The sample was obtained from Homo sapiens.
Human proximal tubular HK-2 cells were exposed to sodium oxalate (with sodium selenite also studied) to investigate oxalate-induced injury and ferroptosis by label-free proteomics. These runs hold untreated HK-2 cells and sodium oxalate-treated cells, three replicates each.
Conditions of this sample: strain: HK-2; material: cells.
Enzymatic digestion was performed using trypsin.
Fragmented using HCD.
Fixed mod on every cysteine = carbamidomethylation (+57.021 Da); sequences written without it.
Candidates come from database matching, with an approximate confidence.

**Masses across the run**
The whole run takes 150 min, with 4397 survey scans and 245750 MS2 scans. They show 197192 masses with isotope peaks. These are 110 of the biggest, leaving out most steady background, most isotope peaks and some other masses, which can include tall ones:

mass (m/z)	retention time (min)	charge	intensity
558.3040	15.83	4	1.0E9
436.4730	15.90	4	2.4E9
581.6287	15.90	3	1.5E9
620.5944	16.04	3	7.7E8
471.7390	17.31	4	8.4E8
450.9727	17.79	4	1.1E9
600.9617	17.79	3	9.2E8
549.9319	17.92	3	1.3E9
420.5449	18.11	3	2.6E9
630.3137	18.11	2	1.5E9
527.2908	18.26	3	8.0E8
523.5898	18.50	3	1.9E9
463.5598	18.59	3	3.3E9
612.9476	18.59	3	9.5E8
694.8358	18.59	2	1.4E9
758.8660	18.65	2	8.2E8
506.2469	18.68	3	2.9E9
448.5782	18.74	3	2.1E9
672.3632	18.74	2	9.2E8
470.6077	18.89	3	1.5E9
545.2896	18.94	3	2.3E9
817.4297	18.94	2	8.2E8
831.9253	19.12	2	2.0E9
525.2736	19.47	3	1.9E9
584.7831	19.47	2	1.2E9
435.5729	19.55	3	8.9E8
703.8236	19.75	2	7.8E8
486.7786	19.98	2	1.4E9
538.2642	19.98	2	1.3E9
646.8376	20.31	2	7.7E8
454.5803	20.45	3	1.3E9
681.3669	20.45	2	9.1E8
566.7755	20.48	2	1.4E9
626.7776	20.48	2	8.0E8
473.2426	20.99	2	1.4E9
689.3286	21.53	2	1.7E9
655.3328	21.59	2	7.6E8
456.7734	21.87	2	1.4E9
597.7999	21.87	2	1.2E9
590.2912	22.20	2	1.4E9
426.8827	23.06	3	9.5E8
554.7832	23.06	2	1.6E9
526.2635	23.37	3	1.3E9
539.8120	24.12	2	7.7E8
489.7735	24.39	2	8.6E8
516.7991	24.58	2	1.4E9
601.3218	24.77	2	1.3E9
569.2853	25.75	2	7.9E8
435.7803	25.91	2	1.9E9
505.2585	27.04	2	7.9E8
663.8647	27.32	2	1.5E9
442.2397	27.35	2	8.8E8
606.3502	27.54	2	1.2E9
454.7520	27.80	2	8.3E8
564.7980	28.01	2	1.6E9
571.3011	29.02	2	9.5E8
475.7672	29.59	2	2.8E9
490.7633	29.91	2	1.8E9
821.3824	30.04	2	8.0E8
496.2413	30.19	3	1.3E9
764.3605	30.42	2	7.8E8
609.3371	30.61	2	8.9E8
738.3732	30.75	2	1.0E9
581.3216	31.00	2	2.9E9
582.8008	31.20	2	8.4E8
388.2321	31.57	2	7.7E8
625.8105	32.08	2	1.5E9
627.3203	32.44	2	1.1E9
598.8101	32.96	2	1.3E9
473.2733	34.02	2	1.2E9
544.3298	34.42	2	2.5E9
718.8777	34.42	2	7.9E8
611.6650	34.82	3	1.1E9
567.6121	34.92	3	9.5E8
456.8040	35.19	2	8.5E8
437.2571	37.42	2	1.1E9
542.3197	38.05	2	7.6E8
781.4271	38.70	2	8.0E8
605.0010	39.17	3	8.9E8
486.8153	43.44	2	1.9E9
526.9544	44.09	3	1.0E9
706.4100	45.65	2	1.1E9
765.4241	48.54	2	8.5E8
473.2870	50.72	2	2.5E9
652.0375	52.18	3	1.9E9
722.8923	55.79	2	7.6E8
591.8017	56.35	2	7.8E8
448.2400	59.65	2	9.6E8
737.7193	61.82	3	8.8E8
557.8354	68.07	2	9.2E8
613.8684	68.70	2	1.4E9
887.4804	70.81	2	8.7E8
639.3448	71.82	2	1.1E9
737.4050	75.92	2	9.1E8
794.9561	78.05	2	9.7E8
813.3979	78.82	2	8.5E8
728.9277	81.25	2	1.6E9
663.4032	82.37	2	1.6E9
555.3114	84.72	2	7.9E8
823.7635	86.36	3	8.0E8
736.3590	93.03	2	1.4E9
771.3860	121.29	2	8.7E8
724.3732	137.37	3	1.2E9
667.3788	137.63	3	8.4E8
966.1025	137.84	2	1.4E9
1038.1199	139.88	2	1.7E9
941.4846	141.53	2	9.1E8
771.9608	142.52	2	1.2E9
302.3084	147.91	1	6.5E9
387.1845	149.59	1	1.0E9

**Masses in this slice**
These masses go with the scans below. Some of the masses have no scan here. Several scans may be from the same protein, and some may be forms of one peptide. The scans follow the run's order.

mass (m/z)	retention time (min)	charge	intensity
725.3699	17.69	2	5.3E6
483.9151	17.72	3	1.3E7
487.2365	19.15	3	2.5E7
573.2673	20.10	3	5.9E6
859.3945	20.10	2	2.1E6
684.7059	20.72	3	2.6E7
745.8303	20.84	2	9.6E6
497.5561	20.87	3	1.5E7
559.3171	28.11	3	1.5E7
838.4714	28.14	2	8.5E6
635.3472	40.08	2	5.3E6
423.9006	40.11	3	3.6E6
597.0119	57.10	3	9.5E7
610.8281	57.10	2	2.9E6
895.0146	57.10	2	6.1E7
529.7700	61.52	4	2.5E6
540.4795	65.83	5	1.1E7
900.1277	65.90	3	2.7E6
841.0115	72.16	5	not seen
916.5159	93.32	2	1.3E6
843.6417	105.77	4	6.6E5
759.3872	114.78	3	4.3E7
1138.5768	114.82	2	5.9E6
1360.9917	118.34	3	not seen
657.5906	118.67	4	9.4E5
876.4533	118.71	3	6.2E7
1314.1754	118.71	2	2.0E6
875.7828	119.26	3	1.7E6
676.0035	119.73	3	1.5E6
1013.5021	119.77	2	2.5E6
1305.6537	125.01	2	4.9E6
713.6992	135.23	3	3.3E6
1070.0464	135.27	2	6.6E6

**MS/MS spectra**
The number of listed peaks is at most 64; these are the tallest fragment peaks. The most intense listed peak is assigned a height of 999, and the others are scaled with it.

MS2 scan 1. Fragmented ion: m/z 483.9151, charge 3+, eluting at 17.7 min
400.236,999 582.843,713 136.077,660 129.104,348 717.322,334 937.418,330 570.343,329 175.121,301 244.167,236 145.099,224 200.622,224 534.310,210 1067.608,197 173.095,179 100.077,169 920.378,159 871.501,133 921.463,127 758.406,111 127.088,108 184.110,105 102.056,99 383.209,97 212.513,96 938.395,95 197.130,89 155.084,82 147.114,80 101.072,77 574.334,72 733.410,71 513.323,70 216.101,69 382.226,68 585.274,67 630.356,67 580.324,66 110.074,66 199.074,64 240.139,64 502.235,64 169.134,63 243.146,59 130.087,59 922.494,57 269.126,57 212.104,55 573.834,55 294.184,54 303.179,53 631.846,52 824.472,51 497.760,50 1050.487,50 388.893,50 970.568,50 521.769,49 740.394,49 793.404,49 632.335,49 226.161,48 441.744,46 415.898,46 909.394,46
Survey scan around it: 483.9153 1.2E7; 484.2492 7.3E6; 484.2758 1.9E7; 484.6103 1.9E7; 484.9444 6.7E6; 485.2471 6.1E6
Candidate peptides:
- TRDETNYGIPQR (99%)
From: Small ribosomal subunit protein RACK1 (RACK1, P63244)
Fragment matches:
ion	m/z
y1	175.121
y2	303.179
y3	400.236
y3 2+	200.622
y4	513.323
y5	570.343
y6	733.410
b4	502.235
b6	717.322
b8	937.418
b9	1050.487
y3-H2O	382.226
y3-NH3	383.209
b5-H2O	585.274
b8-NH3	920.378
TN internal	216.101
Q immonium	101.072
E immonium	102.056
Y immonium	136.077

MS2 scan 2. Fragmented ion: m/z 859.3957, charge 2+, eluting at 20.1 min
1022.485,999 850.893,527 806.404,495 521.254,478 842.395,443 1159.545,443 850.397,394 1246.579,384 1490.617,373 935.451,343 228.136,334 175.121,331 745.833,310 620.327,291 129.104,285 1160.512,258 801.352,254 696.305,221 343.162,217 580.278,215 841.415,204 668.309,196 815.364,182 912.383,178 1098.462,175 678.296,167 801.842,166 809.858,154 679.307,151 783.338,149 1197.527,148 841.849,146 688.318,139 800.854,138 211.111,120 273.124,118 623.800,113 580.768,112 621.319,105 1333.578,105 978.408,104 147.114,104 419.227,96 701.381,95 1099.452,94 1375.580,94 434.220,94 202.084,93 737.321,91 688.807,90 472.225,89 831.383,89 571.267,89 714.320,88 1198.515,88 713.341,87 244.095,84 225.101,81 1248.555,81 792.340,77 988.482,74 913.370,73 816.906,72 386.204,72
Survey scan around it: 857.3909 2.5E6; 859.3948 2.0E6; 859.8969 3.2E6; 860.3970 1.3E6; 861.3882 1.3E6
Candidate peptides:
- VQDESHSEWVSCVR (99%)
From: Small ribosomal subunit protein RACK1 (RACK1, P63244)
Fragment matches:
ion	m/z
y1	175.121
y3	434.220
y4	521.254
y5	620.327
y6	806.404
y7	935.451
y8	1022.485
y9	1159.545
y9 2+	580.278
y10	1246.579
y10 2+	623.800
y11 2+	688.318
y12 2+	745.833
y13 2+	809.858
b2	228.136
b3	343.162
b6	696.305
b7	783.338
b8	912.383
b9	1098.462
b10	1197.527
y9-H2O 2+	571.267
y11-H2O 2+	679.307
y12-NH3 2+	737.321
y13-H2O 2+	800.854
y13-NH3 2+	801.352
b2-NH3	211.111
b6-H2O	678.296
a6	668.309
parent-H2O 2+	850.397
parent-NH3 2+	850.893
SH internal	225.101
QD internal	244.095

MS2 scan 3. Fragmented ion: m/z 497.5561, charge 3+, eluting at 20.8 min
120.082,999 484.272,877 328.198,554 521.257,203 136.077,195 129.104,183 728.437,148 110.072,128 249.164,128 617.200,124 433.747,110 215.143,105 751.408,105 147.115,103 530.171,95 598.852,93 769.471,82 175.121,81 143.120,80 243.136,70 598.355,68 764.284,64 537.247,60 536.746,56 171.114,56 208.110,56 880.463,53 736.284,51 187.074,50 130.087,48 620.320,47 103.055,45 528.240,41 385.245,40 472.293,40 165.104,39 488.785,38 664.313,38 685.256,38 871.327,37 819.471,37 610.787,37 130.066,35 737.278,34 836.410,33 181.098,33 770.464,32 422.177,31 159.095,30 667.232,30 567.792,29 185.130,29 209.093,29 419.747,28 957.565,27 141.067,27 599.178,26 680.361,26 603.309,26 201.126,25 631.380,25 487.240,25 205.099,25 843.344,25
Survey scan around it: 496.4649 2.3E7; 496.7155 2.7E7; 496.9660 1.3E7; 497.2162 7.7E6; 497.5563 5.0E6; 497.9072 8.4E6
Candidate peptides:
- DESHSEWVSCVR (40%)
From: Small ribosomal subunit protein RACK1 (RACK1, P63244), if the peptide is right
Fragment matches:
ion	m/z
y1	175.121
y4	521.257
y5	620.320
b7	871.327
b6-H2O	667.232
H immonium	110.072

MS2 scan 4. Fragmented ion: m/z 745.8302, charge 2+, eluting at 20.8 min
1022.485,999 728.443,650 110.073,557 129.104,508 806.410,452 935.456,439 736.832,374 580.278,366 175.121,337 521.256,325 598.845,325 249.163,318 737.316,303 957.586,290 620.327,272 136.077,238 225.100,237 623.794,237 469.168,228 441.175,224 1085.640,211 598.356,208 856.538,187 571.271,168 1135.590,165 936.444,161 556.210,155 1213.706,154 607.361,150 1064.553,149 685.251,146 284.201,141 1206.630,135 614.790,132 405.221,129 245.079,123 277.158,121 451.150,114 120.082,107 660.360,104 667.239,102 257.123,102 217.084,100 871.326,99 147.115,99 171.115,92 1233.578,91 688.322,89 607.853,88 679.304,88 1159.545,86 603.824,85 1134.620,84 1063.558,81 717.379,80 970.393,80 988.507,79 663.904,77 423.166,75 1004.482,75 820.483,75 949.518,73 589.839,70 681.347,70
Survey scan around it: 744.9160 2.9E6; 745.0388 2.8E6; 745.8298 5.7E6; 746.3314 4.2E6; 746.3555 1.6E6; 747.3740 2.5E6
Relative to scan 2, the neutral mass is about 227.13 Da lighter. Shared peaks include scan 2's y5, y6, y7, y8, y9, y9 2+, y10 2+ and y11 2+. Moved by the same mass: that scan's b6 to 469.168 (b4 here), b7 to 556.210 (b5 here), b8 to 685.251 (b6 here), b9 to 871.326 (b7 here), b10 to 970.393 (b8 here).
Candidate peptides:
- DESHSEWVSCVR (99%)
From: Small ribosomal subunit protein RACK1 (RACK1, P63244)
Fragment matches:
ion	m/z
y1	175.121
y4	521.256
y5	620.327
y6	806.410
y7	935.456
y8	1022.485
y9	1159.545
y9 2+	580.278
y10 2+	623.794
y11 2+	688.322
b2	245.079
b4	469.168
b5	556.210
b6	685.251
b7	871.326
b8	970.393
y8-H2O	1004.482
y9-H2O 2+	571.271
y10-H2O 2+	614.790
y11-H2O 2+	679.304
b6-H2O	667.239
a2	217.084
a4	441.175
parent-H2O 2+	736.832
parent-NH3 2+	737.316
SH internal	225.100
H immonium	110.073

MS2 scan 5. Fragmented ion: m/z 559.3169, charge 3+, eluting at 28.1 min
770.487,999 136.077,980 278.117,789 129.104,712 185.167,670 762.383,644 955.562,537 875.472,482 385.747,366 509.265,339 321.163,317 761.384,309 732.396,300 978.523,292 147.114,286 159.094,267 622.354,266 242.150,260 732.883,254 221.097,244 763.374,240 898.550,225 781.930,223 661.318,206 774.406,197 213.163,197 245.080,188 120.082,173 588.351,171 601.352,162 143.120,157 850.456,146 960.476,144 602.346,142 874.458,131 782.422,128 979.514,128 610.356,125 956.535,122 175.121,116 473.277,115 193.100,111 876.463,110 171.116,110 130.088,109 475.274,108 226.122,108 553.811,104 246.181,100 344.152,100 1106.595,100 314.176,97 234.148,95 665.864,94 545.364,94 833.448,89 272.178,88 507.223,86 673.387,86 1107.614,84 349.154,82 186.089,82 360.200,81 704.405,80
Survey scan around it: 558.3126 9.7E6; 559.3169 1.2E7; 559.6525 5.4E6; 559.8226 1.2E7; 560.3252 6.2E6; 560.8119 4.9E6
Candidate peptides:
- IVDELKQEVISTSSK (99%)
From: Small ribosomal subunit protein RACK1 (RACK1, P63244)
Fragment matches:
ion	m/z
y1	147.114
y2	234.148
y5	509.265
y6	622.354
y8	850.456
y9	978.523
y10 2+	553.811
y11 2+	610.356
y13 2+	732.396
y14 2+	781.930
b2	213.163
y1-H2O	129.104
y1-NH3	130.088
y7-NH3	704.405
y8-NH3	833.448
y11-H2O 2+	601.352
y12-H2O 2+	665.864
a2	185.167
VDE internal	344.152

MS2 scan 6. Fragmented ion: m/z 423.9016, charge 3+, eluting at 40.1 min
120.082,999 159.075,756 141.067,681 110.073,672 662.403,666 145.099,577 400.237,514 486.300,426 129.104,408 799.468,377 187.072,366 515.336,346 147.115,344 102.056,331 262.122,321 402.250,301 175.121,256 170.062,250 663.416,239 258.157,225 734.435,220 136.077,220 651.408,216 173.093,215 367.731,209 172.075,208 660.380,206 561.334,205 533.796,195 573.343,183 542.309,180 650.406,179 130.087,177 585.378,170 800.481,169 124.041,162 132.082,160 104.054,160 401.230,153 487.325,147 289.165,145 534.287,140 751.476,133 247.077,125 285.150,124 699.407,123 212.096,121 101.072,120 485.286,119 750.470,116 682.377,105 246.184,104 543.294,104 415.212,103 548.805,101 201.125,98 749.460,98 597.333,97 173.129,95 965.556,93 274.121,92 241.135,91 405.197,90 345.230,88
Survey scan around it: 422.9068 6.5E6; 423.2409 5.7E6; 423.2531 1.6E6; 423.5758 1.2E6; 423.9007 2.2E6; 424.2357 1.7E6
Candidate peptides:
- GENGIHFLLNR (99%)
From: G-rich sequence factor 1 (GRSF1, Q12849)
Fragment matches:
ion	m/z
y1	175.121
y2	289.165
y3	402.250
y4	515.336
y5	662.403
y6	799.468
y6 2+	400.237
y8 2+	485.286
y9 2+	542.309
b2	187.072
y9-NH3 2+	533.796
a2	159.075
E immonium	102.056
H immonium	110.073
F immonium	120.082

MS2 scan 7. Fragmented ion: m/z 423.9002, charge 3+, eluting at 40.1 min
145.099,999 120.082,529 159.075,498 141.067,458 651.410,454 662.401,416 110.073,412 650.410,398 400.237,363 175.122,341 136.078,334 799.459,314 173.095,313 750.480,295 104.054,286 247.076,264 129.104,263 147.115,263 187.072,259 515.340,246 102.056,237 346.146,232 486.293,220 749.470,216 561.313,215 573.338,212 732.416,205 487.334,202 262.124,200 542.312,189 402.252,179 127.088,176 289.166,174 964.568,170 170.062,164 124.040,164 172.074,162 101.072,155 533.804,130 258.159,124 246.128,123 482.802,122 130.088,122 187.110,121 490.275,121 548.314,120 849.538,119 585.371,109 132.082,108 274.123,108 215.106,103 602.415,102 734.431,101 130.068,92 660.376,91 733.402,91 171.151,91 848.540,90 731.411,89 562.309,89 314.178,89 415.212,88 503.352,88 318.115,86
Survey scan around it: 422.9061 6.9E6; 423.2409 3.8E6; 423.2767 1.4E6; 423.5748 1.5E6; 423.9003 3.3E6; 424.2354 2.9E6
The same precursor as scan 6 and at about the same time. Recurring here: that scan's y1, y2, y3, y4, y5, y6, y6 2+ and y9 2+.
Candidate peptides:
- GENGIHFLLNR (99%)
From: G-rich sequence factor 1 (GRSF1, Q12849)
Fragment matches:
ion	m/z
y1	175.122
y2	289.166
y3	402.252
y4	515.340
y5	662.401
y6	799.459
y6 2+	400.237
y9 2+	542.312
b2	187.072
y9-NH3 2+	533.804
a2	159.075
E immonium	102.056
H immonium	110.073
F immonium	120.082

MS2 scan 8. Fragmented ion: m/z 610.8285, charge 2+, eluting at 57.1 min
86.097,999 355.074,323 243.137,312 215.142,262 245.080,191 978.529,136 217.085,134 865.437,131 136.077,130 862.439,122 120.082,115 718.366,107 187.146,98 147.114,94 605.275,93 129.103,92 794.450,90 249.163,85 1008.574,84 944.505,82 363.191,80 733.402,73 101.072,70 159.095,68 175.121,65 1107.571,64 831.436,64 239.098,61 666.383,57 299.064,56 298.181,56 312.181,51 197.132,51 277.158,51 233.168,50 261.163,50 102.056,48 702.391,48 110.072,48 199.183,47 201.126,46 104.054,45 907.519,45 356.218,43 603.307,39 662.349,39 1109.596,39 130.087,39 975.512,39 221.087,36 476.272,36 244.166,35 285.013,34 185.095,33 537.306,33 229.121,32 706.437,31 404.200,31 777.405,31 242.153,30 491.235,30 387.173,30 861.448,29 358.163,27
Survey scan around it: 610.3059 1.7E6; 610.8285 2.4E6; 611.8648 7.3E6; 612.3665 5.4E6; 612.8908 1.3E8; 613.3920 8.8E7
Candidate peptides:
- IELFLNSCPK (99%)
From: G-rich sequence factor 1 (GRSF1, Q12849)
Fragment matches:
ion	m/z
y1	147.114
y2	244.166
y3	404.200
y4	491.235
y5	605.275
y6	718.366
y7	865.437
y8	978.529
y9	1107.571
b2	243.137
b3	356.218
y1-H2O	129.103
y1-NH3	130.087
y3-NH3	387.173
a2	215.142
LF-CO internal	233.168
LF internal	261.163
L/I immonium	86.097
E immonium	102.056
F immonium	120.082

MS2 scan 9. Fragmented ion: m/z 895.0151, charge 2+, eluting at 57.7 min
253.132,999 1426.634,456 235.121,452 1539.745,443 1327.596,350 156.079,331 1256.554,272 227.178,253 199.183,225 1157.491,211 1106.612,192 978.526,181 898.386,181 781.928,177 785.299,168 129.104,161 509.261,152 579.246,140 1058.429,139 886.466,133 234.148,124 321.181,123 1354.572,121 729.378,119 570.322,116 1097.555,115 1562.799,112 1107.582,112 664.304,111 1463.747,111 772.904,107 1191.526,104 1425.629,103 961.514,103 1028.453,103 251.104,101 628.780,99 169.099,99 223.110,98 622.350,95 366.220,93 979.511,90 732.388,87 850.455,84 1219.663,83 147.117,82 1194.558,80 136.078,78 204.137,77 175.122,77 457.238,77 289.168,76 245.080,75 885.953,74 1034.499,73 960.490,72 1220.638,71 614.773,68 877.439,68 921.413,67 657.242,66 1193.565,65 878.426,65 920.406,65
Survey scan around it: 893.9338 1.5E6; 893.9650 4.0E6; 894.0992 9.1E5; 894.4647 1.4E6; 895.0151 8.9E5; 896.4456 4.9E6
Compared with scan 5, this peptide measures about 113.09 Da heavier. Shared peaks include scan 5's y1, y2, y5, y6, y8, y9, y13 2+ and y14 2+.
Candidate peptides:
- IIVDELKQEVISTSSK (99%)
From: Small ribosomal subunit protein RACK1 (RACK1, P63244)
Fragment matches:
ion	m/z
y1	147.117
y2	234.148
y3	321.181
y5	509.261
y6	622.350
y8	850.455
y9	978.526
y10	1106.612
y13 2+	732.388
y14 2+	781.928
b2	227.178
b5	570.322
y1-H2O	129.104
y9-NH3	961.514
a2	199.183
IVDE internal	457.238

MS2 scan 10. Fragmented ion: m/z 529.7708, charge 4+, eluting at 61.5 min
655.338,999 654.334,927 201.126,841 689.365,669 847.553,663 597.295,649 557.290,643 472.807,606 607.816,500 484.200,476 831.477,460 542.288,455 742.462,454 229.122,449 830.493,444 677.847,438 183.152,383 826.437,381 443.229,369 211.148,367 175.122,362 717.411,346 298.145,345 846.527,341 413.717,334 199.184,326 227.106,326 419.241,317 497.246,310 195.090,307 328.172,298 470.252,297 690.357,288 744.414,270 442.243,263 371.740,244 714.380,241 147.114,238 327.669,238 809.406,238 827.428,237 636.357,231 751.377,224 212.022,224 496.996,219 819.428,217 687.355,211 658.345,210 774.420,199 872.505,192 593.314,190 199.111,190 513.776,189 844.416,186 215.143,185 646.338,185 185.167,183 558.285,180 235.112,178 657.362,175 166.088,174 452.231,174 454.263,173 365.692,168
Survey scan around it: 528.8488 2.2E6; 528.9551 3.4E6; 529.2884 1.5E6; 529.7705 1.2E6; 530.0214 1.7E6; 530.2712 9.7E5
Candidate peptides:
- LPEAADFGTTSSLHFVHMR (99%)
From: G-rich sequence factor 1 (GRSF1, Q12849)
Fragment matches:
ion	m/z
y1	175.122
y3	443.229
y4	542.288
y5	689.365
y6	826.437
y6 2+	413.717
y7 2+	470.252
y8 2+	513.776
y9 2+	557.290
y10 2+	607.816
y11 2+	658.345
b2	211.148
b6	597.295
y6-NH3	809.406
y12-H2O 2+	677.847
y13-H2O 2+	751.377
y15-H2O 2+	844.416
a2	183.152
PEA internal	298.145

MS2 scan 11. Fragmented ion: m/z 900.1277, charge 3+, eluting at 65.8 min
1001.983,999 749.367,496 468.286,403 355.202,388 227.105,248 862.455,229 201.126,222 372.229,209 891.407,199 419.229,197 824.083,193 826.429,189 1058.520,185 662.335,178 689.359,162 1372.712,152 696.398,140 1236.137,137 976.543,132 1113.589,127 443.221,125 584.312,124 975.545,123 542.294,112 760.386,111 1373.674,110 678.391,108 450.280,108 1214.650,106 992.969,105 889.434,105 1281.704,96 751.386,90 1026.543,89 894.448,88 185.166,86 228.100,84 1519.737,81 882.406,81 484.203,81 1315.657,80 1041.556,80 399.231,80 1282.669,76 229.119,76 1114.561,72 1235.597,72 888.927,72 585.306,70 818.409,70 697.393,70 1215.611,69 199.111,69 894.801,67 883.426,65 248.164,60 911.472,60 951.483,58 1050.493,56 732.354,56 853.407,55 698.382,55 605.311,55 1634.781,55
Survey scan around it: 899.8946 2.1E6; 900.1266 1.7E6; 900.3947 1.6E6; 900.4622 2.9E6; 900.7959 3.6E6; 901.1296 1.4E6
Against scan 10, the neutral mass is about 582.31 Da heavier. The peaks in common include scan 10's y3, y4, y5 and y6.
Candidate peptides:
- EVPEKLPEAADFGTTSSLHFVHMR (99%)
From: G-rich sequence factor 1 (GRSF1, Q12849)
Fragment matches:
ion	m/z
y3	443.221
y4	542.294
y5	689.359
y6	826.429
y8	1026.543
y11	1315.657
y13	1519.737
y13 2+	760.386
y14	1634.781
y15 2+	853.407
y16 2+	888.927
y18 2+	1001.983
y19 2+	1058.520
y22 2+	1235.597
y22 3+	824.083
b2	229.119
b6	696.398
y13-H2O 2+	751.386
y18-H2O 2+	992.969
b6-H2O	678.391
a2	201.126
parent-NH3 3+	894.448
PEK internal	355.202
PEKL internal	468.286
PEAAD internal	484.203
y16 2+ isotope	889.434

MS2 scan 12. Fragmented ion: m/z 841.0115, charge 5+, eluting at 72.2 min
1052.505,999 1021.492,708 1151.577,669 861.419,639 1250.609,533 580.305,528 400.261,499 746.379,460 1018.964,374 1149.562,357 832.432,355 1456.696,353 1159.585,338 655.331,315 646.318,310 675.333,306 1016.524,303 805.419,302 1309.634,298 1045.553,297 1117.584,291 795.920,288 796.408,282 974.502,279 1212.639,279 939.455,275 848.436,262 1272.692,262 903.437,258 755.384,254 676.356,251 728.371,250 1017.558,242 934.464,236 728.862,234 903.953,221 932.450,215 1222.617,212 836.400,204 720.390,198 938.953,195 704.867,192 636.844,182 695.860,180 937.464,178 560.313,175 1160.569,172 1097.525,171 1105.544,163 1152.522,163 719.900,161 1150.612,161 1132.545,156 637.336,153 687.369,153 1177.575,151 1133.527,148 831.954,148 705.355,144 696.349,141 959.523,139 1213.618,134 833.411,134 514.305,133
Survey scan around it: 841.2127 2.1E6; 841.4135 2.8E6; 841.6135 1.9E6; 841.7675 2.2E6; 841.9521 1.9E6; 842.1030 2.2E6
Candidate peptides:
- TNHIGHTGYLNTVTVSPDGSLCASGGKDGQAMLWDLNEGK (90%)
From: Small ribosomal subunit protein RACK1 (RACK1, P63244)
Fragment matches:
ion	m/z
y5	560.313
y6	675.333
y7	861.419
y8	974.502
y9	1105.544
y17 2+	903.437
y18 2+	938.953
y19 2+	1018.964
b12	1309.634
b12 2+	655.331
b13 2+	704.867
b14 2+	755.384
b16 2+	848.436
b12-H2O 2+	646.318
b13-H2O 2+	695.860
b13-NH3 2+	696.349
b14-H2O 2+	746.379
b15-H2O 2+	795.920
b15-NH3 2+	796.408
y18 2+ isotope	939.455

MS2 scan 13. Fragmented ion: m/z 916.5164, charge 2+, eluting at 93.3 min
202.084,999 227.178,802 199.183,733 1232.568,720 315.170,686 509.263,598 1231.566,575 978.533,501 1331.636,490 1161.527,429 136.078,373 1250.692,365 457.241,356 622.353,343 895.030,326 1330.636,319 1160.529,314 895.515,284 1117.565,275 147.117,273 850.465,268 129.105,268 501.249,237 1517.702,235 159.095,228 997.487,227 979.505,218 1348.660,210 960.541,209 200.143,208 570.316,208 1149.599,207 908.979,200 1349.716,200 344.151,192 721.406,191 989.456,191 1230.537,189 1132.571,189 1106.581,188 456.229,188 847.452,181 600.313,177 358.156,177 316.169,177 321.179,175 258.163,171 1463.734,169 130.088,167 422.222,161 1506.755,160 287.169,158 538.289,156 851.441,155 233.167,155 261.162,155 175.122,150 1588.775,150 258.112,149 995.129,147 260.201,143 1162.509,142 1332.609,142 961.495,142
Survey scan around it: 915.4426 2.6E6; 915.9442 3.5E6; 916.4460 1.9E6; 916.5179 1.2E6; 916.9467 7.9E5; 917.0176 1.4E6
Against scan 9, the neutral mass is about 43.00 Da heavier. Shared peaks include scan 9's b2, b5, y3, y5, y6, y8 and y9. Moved by the same mass: that scan's y10 to 1149.599.
Candidate peptides:
- IIVDELK(+43.01)QEVISTSSK (90%)
From: Small ribosomal subunit protein RACK1 (RACK1, P63244)
Fragment matches:
ion	m/z
y3	321.179
y4	422.222
y5	509.263
y6	622.353
y7	721.406
y8	850.465
y9	978.533
y10	1149.599
y13	1506.755
b2	227.178
b5	570.316
y1-H2O	129.105
y1-NH3	130.088
y9-NH3	961.495
y10-NH3	1132.571
y15-NH3 2+	851.441
a2	199.183

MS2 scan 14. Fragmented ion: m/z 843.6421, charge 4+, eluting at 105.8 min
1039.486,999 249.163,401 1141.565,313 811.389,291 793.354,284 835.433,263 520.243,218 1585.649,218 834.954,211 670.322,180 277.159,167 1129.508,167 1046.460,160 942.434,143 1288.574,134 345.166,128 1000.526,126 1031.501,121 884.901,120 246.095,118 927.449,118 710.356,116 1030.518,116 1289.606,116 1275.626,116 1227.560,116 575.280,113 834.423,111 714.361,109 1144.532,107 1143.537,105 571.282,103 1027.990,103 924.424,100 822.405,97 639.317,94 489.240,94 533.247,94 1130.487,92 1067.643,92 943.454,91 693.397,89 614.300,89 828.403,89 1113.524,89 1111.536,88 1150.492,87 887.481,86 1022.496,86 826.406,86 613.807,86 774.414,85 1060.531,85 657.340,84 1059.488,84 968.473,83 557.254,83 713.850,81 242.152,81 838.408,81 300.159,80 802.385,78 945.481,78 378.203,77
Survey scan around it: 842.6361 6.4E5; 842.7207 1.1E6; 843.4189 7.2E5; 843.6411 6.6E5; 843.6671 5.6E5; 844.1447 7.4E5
Candidate peptides:
- YITEPEMVFEEHEVNEDIQPMTAFESEK (90%)
From: G-rich sequence factor 1 (GRSF1, Q12849)
Fragment matches:
ion	m/z
y5	639.317
y6	710.356
y7	811.389
y8	942.434
y9	1039.486
y9 2+	520.243
b2	277.159
b3	378.203
b15 2+	924.424
b17 2+	1046.460
y10-H2O 2+	575.280
b4-H2O	489.240
a2	249.163

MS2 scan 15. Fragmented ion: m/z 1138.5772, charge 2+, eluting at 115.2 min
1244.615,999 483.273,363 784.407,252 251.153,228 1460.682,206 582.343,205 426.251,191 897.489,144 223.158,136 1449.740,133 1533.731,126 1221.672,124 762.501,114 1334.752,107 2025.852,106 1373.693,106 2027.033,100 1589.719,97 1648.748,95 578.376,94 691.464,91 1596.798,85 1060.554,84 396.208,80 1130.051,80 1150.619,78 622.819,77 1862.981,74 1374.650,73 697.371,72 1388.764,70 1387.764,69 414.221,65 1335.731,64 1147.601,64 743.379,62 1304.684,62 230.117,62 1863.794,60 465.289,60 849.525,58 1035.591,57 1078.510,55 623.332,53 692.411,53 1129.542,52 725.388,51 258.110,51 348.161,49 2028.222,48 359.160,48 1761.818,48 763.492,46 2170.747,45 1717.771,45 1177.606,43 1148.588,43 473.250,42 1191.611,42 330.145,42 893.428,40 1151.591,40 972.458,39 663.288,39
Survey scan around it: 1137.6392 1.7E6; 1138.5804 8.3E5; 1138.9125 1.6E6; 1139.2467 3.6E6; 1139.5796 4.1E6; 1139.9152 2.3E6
Candidate peptides:
- HLYTLDGGDIINALCFSPNR (90%)
From: Small ribosomal subunit protein RACK1 (RACK1, P63244)
Fragment matches:
ion	m/z
y4	473.250
y7	893.428
y9	1078.510
y10	1191.611
y11	1304.684
y14	1533.731
y15	1648.748
b2	251.153
b3	414.221
b6	743.379
b9	972.458
b3-H2O	396.208
a2	223.158
parent-H2O 2+	1129.542
parent-NH3 2+	1130.051
Apparently also in the isolation window: ILHTLLASGEDALDFTQESEPSYISDVGPPGR/3 at m/z 1138.91, with y4 426.251, y5 483.273, y6 582.343, y7 697.371, b8 849.525, y9 897.489, b10 1035.591, y10 1060.554, b11 1150.619

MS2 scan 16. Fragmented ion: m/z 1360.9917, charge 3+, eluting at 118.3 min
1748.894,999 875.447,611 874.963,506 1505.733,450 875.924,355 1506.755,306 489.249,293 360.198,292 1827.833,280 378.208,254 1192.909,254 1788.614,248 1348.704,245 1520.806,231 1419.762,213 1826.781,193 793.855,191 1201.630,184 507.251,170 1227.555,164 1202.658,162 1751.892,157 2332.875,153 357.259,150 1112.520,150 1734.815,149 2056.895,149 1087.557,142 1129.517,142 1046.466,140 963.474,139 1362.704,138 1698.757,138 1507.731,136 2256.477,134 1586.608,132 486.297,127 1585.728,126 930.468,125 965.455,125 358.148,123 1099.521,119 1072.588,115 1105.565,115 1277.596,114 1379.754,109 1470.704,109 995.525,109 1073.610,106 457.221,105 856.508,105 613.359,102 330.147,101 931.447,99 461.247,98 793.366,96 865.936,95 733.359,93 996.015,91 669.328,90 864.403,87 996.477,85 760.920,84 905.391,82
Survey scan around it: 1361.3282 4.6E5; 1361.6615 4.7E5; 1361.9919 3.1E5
Relative to scan 14, this peptide measures about 709.41 Da heavier. Shared peaks include scan 14's b3 and b17 2+. Moved by the same mass, divided by the ion's charge: that scan's y5 to 1348.704 (y11 here), y6 to 1419.762 (y12 here), y7 to 1520.806 (y13 here), y9 to 1748.894 (y15 here), y9 2+ to 874.963 (y15 2+ here).
Candidate peptides:
- YITEPEMVFEEHEVNEDIQPMTAFESEKEIELPK (90%)
From: G-rich sequence factor 1 (GRSF1, Q12849)
Fragment matches:
ion	m/z
y3	357.259
y4	486.297
y7	856.508
y9	1072.588
y10	1201.630
y11	1348.704
y12	1419.762
y13	1520.806
y15	1748.894
y15 2+	874.963
y17 2+	995.525
b3	378.208
b4	507.251
b6	733.359
b7	864.403
b8	963.474
b17 2+	1046.466
y15-H2O 2+	865.936
y16-NH3 2+	930.468
b3-H2O	360.198
b4-H2O	489.249
PEM internal	358.148

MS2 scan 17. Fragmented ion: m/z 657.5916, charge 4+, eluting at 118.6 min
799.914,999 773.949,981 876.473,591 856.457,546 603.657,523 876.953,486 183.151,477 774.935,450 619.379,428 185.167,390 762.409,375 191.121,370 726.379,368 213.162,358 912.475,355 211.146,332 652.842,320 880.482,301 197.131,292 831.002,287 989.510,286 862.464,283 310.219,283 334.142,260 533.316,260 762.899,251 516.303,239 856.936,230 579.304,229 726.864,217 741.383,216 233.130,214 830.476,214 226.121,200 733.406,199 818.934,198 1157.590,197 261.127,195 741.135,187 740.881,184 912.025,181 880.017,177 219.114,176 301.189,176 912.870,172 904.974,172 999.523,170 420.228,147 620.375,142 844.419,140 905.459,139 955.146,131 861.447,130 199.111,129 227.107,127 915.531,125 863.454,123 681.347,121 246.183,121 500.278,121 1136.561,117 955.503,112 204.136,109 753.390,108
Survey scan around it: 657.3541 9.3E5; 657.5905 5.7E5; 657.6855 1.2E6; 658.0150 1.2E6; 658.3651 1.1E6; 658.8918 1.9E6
Candidate peptides:
- GHNGWVTQIATTPQFPDMILSASR (60%)
From: Small ribosomal subunit protein RACK1 (RACK1, P63244), if the peptide is right
Fragment matches:
ion	m/z
y4	420.228
y9	989.510
y10	1136.561
y12 2+	681.347
Apparently also in the isolation window: YPIFFFGTHETAFLGPK/3 at m/z 658.02, with y3 301.189, y8 862.464, y9 999.523, y11 1157.590

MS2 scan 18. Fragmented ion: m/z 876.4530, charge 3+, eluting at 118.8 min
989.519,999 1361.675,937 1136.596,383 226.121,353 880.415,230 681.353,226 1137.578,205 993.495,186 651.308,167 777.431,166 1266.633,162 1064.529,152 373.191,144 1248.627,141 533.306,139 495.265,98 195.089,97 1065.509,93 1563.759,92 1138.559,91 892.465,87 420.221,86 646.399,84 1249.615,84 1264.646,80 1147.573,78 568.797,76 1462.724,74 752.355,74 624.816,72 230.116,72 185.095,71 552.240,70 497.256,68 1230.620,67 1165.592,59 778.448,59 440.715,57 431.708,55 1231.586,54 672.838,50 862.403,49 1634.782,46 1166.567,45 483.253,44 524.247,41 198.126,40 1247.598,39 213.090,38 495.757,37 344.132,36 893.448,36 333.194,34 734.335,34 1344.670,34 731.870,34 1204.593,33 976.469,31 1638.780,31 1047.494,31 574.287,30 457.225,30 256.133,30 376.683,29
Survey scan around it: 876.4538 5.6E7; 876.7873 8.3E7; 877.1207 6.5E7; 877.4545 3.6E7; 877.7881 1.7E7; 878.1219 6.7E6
Candidate peptides:
- GHNGWVTQIATTPQFPDMILSASR (99%)
From: Small ribosomal subunit protein RACK1 (RACK1, P63244)
Fragment matches:
ion	m/z
y3	333.194
y4	420.221
y5	533.306
y6	646.399
y7	777.431
y8	892.465
y9	989.519
y9 2+	495.265
y10	1136.596
y10 2+	568.797
y11	1264.646
y12	1361.675
y12 2+	681.353
y13	1462.724
y13 2+	731.870
y14	1563.759
b2	195.089
b5	552.240
b6	651.308
b7	752.355
b7 2+	376.683
b8	880.415
b8 2+	440.715
b9	993.495
b9 2+	497.256
b10	1064.529
b11	1165.592
b12	1266.633
b15	1638.780
y11-NH3	1247.598
y12-NH3	1344.670
y12-NH3 2+	672.838
b7-H2O	734.335
b8-H2O	862.403
b8-H2O 2+	431.708
b9-NH3	976.469
b10-NH3	1047.494
b10-NH3 2+	524.247
b11-H2O	1147.573
b11-H2O 2+	574.287
b12-H2O	1248.627
b12-NH3	1249.615
b12-H2O 2+	624.816
PD-CO internal	185.095
PQ-CO internal	198.126
PD internal	213.090
PQ internal	226.121
TQ internal	230.116
PDM internal	344.132
PQF internal	373.191
NGWV internal	457.225

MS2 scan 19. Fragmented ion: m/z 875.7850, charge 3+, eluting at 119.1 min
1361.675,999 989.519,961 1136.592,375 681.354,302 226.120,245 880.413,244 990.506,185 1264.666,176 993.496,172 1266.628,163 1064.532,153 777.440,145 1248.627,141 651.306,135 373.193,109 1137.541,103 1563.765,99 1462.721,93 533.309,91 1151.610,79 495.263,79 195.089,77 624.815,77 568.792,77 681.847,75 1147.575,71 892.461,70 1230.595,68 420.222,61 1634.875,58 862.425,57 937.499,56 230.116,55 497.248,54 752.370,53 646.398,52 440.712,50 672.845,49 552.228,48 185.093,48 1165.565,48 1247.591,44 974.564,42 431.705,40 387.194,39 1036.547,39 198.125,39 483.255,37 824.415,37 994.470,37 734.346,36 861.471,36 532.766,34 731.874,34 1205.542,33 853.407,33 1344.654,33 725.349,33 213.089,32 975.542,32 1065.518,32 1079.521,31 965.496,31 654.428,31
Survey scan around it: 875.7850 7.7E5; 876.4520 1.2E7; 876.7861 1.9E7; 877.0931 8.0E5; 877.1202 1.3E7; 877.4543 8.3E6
Candidate peptides: no confident match

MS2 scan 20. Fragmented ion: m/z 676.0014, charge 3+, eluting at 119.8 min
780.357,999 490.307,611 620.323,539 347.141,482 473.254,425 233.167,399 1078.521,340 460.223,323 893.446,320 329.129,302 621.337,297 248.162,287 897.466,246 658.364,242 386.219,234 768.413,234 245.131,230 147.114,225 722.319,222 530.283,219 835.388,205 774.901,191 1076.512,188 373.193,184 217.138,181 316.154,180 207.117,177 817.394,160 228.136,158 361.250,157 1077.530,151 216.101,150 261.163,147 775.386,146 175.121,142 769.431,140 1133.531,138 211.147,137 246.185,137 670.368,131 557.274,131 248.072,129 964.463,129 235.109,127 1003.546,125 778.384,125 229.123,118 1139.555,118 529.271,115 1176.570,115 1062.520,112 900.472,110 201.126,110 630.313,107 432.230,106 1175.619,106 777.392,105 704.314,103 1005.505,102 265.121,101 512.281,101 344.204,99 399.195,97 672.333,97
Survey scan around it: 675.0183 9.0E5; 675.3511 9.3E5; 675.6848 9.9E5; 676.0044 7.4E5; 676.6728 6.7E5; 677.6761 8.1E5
Against scan 15, the neutral mass is about 250.16 Da lighter. Recurring here: that scan's y4, y7 and y9.
Candidate peptides:
- YTLDGGDIINALCFSPNR (99%)
From: Small ribosomal subunit protein RACK1 (RACK1, P63244)
Fragment matches:
ion	m/z
y1	175.121
y3	386.219
y4	473.254
y5	620.323
y6	780.357
y7	893.446
y8	964.463
y9	1078.521
b2	265.121
b7	722.319
b8	835.388
b10	1062.520
b8-H2O	817.394

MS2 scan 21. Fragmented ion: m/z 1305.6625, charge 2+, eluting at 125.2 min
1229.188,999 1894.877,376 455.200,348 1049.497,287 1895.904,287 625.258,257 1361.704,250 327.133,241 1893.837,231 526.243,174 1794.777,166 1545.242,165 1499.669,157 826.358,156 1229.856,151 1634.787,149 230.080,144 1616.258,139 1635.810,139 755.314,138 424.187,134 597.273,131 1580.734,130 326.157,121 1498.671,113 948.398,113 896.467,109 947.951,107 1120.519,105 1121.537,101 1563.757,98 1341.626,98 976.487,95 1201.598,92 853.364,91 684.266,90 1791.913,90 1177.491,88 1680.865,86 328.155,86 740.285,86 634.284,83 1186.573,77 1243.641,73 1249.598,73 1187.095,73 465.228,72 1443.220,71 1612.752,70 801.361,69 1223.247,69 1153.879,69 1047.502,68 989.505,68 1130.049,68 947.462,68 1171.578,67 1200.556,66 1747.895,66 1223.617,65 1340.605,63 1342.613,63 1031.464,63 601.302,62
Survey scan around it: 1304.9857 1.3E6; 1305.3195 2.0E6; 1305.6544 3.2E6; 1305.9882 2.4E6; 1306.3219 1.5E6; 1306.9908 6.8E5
Candidate peptides:
- GHN(-17.03)GWVTQIATTPQFPDMILSASR (30%)
From: Small ribosomal subunit protein RACK1 (RACK1, P63244), if the peptide is right
Fragment matches:
ion	m/z
y9	989.505
y12	1361.704
y14	1563.757
y16	1747.895
b6	634.284
b10	1047.502
b12	1249.598

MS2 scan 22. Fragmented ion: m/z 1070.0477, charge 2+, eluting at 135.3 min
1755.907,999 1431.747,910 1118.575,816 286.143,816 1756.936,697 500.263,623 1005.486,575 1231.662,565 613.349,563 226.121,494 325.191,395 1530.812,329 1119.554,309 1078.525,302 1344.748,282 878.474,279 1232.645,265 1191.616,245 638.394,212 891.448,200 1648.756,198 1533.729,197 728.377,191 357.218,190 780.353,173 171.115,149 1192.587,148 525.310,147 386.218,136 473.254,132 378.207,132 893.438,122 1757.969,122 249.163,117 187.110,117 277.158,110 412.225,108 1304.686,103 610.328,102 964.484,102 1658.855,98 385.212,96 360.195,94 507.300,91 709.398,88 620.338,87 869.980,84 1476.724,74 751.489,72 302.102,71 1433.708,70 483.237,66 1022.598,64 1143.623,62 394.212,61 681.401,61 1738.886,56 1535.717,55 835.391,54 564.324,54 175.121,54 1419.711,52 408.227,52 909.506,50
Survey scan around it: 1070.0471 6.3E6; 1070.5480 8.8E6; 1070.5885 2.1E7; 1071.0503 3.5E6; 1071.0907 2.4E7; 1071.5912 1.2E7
Compared with scan 20, this peptide measures about 113.10 Da heavier. The peaks in common include scan 20's y1, y3, y4, y6, y7, y8 and y9.
Candidate peptides:
- LYTLDGGDIINALCFSPNR (99%)
From: Small ribosomal subunit protein RACK1 (RACK1, P63244)
Fragment matches:
ion	m/z
y1	175.121
y3	386.218
y4	473.254
y6	780.353
y7	893.438
y8	964.484
y9	1078.525
y10	1191.616
y11	1304.686
y12	1419.711
y13	1476.724
y14	1533.729
y15	1648.756
b2	277.158
b3	378.207
b8	835.391
b3-H2O	360.195
a2	249.163

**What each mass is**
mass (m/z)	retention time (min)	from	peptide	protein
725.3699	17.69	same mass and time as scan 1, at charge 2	TRDETNYGIPQR	RACK1
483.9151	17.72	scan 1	TRDETNYGIPQR	RACK1
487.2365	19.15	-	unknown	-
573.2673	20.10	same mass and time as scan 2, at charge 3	VQDESHSEWVSCVR	RACK1
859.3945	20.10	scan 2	VQDESHSEWVSCVR	RACK1
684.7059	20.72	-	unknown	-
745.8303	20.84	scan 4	DESHSEWVSCVR	RACK1
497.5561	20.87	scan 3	DESHSEWVSCVR (only a guess)	RACK1, if the peptide is right
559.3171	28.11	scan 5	IVDELKQEVISTSSK	RACK1
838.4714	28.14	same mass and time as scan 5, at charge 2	IVDELKQEVISTSSK	RACK1
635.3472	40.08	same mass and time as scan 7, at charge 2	GENGIHFLLNR	GRSF1
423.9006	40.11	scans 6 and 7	GENGIHFLLNR	GRSF1
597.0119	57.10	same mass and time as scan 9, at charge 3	IIVDELKQEVISTSSK	RACK1
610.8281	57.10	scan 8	IELFLNSCPK	GRSF1
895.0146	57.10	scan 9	IIVDELKQEVISTSSK	RACK1
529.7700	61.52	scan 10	LPEAADFGTTSSLHFVHMR	GRSF1
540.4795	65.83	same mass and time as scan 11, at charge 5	EVPEKLPEAADFGTTSSLHFVHMR	GRSF1
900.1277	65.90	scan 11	EVPEKLPEAADFGTTSSLHFVHMR	GRSF1
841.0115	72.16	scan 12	TNHIGHTGYLNTVTVSPDGSLCASGGKDGQAMLWDLNEGK	RACK1
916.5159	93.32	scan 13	IIVDELK(+43.01)QEVISTSSK	RACK1
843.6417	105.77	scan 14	YITEPEMVFEEHEVNEDIQPMTAFESEK	GRSF1
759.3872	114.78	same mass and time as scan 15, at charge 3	HLYTLDGGDIINALCFSPNR	RACK1
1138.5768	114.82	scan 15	HLYTLDGGDIINALCFSPNR	RACK1
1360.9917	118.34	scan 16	YITEPEMVFEEHEVNEDIQPMTAFESEKEIELPK	GRSF1
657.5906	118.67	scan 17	GHNGWVTQIATTPQFPDMILSASR (uncertain)	RACK1, if the peptide is right
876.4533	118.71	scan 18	GHNGWVTQIATTPQFPDMILSASR	RACK1
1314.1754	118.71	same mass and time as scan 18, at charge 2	GHNGWVTQIATTPQFPDMILSASR	RACK1
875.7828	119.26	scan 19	unknown	-
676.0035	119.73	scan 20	YTLDGGDIINALCFSPNR	RACK1
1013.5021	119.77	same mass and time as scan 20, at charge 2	YTLDGGDIINALCFSPNR	RACK1
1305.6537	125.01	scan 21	GHN(-17.03)GWVTQIATTPQFPDMILSASR (only a guess)	RACK1, if the peptide is right
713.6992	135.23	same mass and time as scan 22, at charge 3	LYTLDGGDIINALCFSPNR	RACK1
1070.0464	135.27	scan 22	LYTLDGGDIINALCFSPNR	RACK1

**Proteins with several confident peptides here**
- Scans 1, 2, 4, 5, 9, 12, 13, 15, 18, 20 and 22: 10 peptides of Small ribosomal subunit protein RACK1 (RACK1, P63244). These scans cover residues 13-36, 46-57, 142-155, 186-245 and 265-280 of its 317 residues. Scans 3, 17 and 21 may belong here too.
- Scans 6, 7, 8, 10, 11, 14 and 16: 6 peptides of G-rich sequence factor 1 (GRSF1, Q12849). These scans cover residues 178-188, 349-406 and 469-478 of its 480 residues.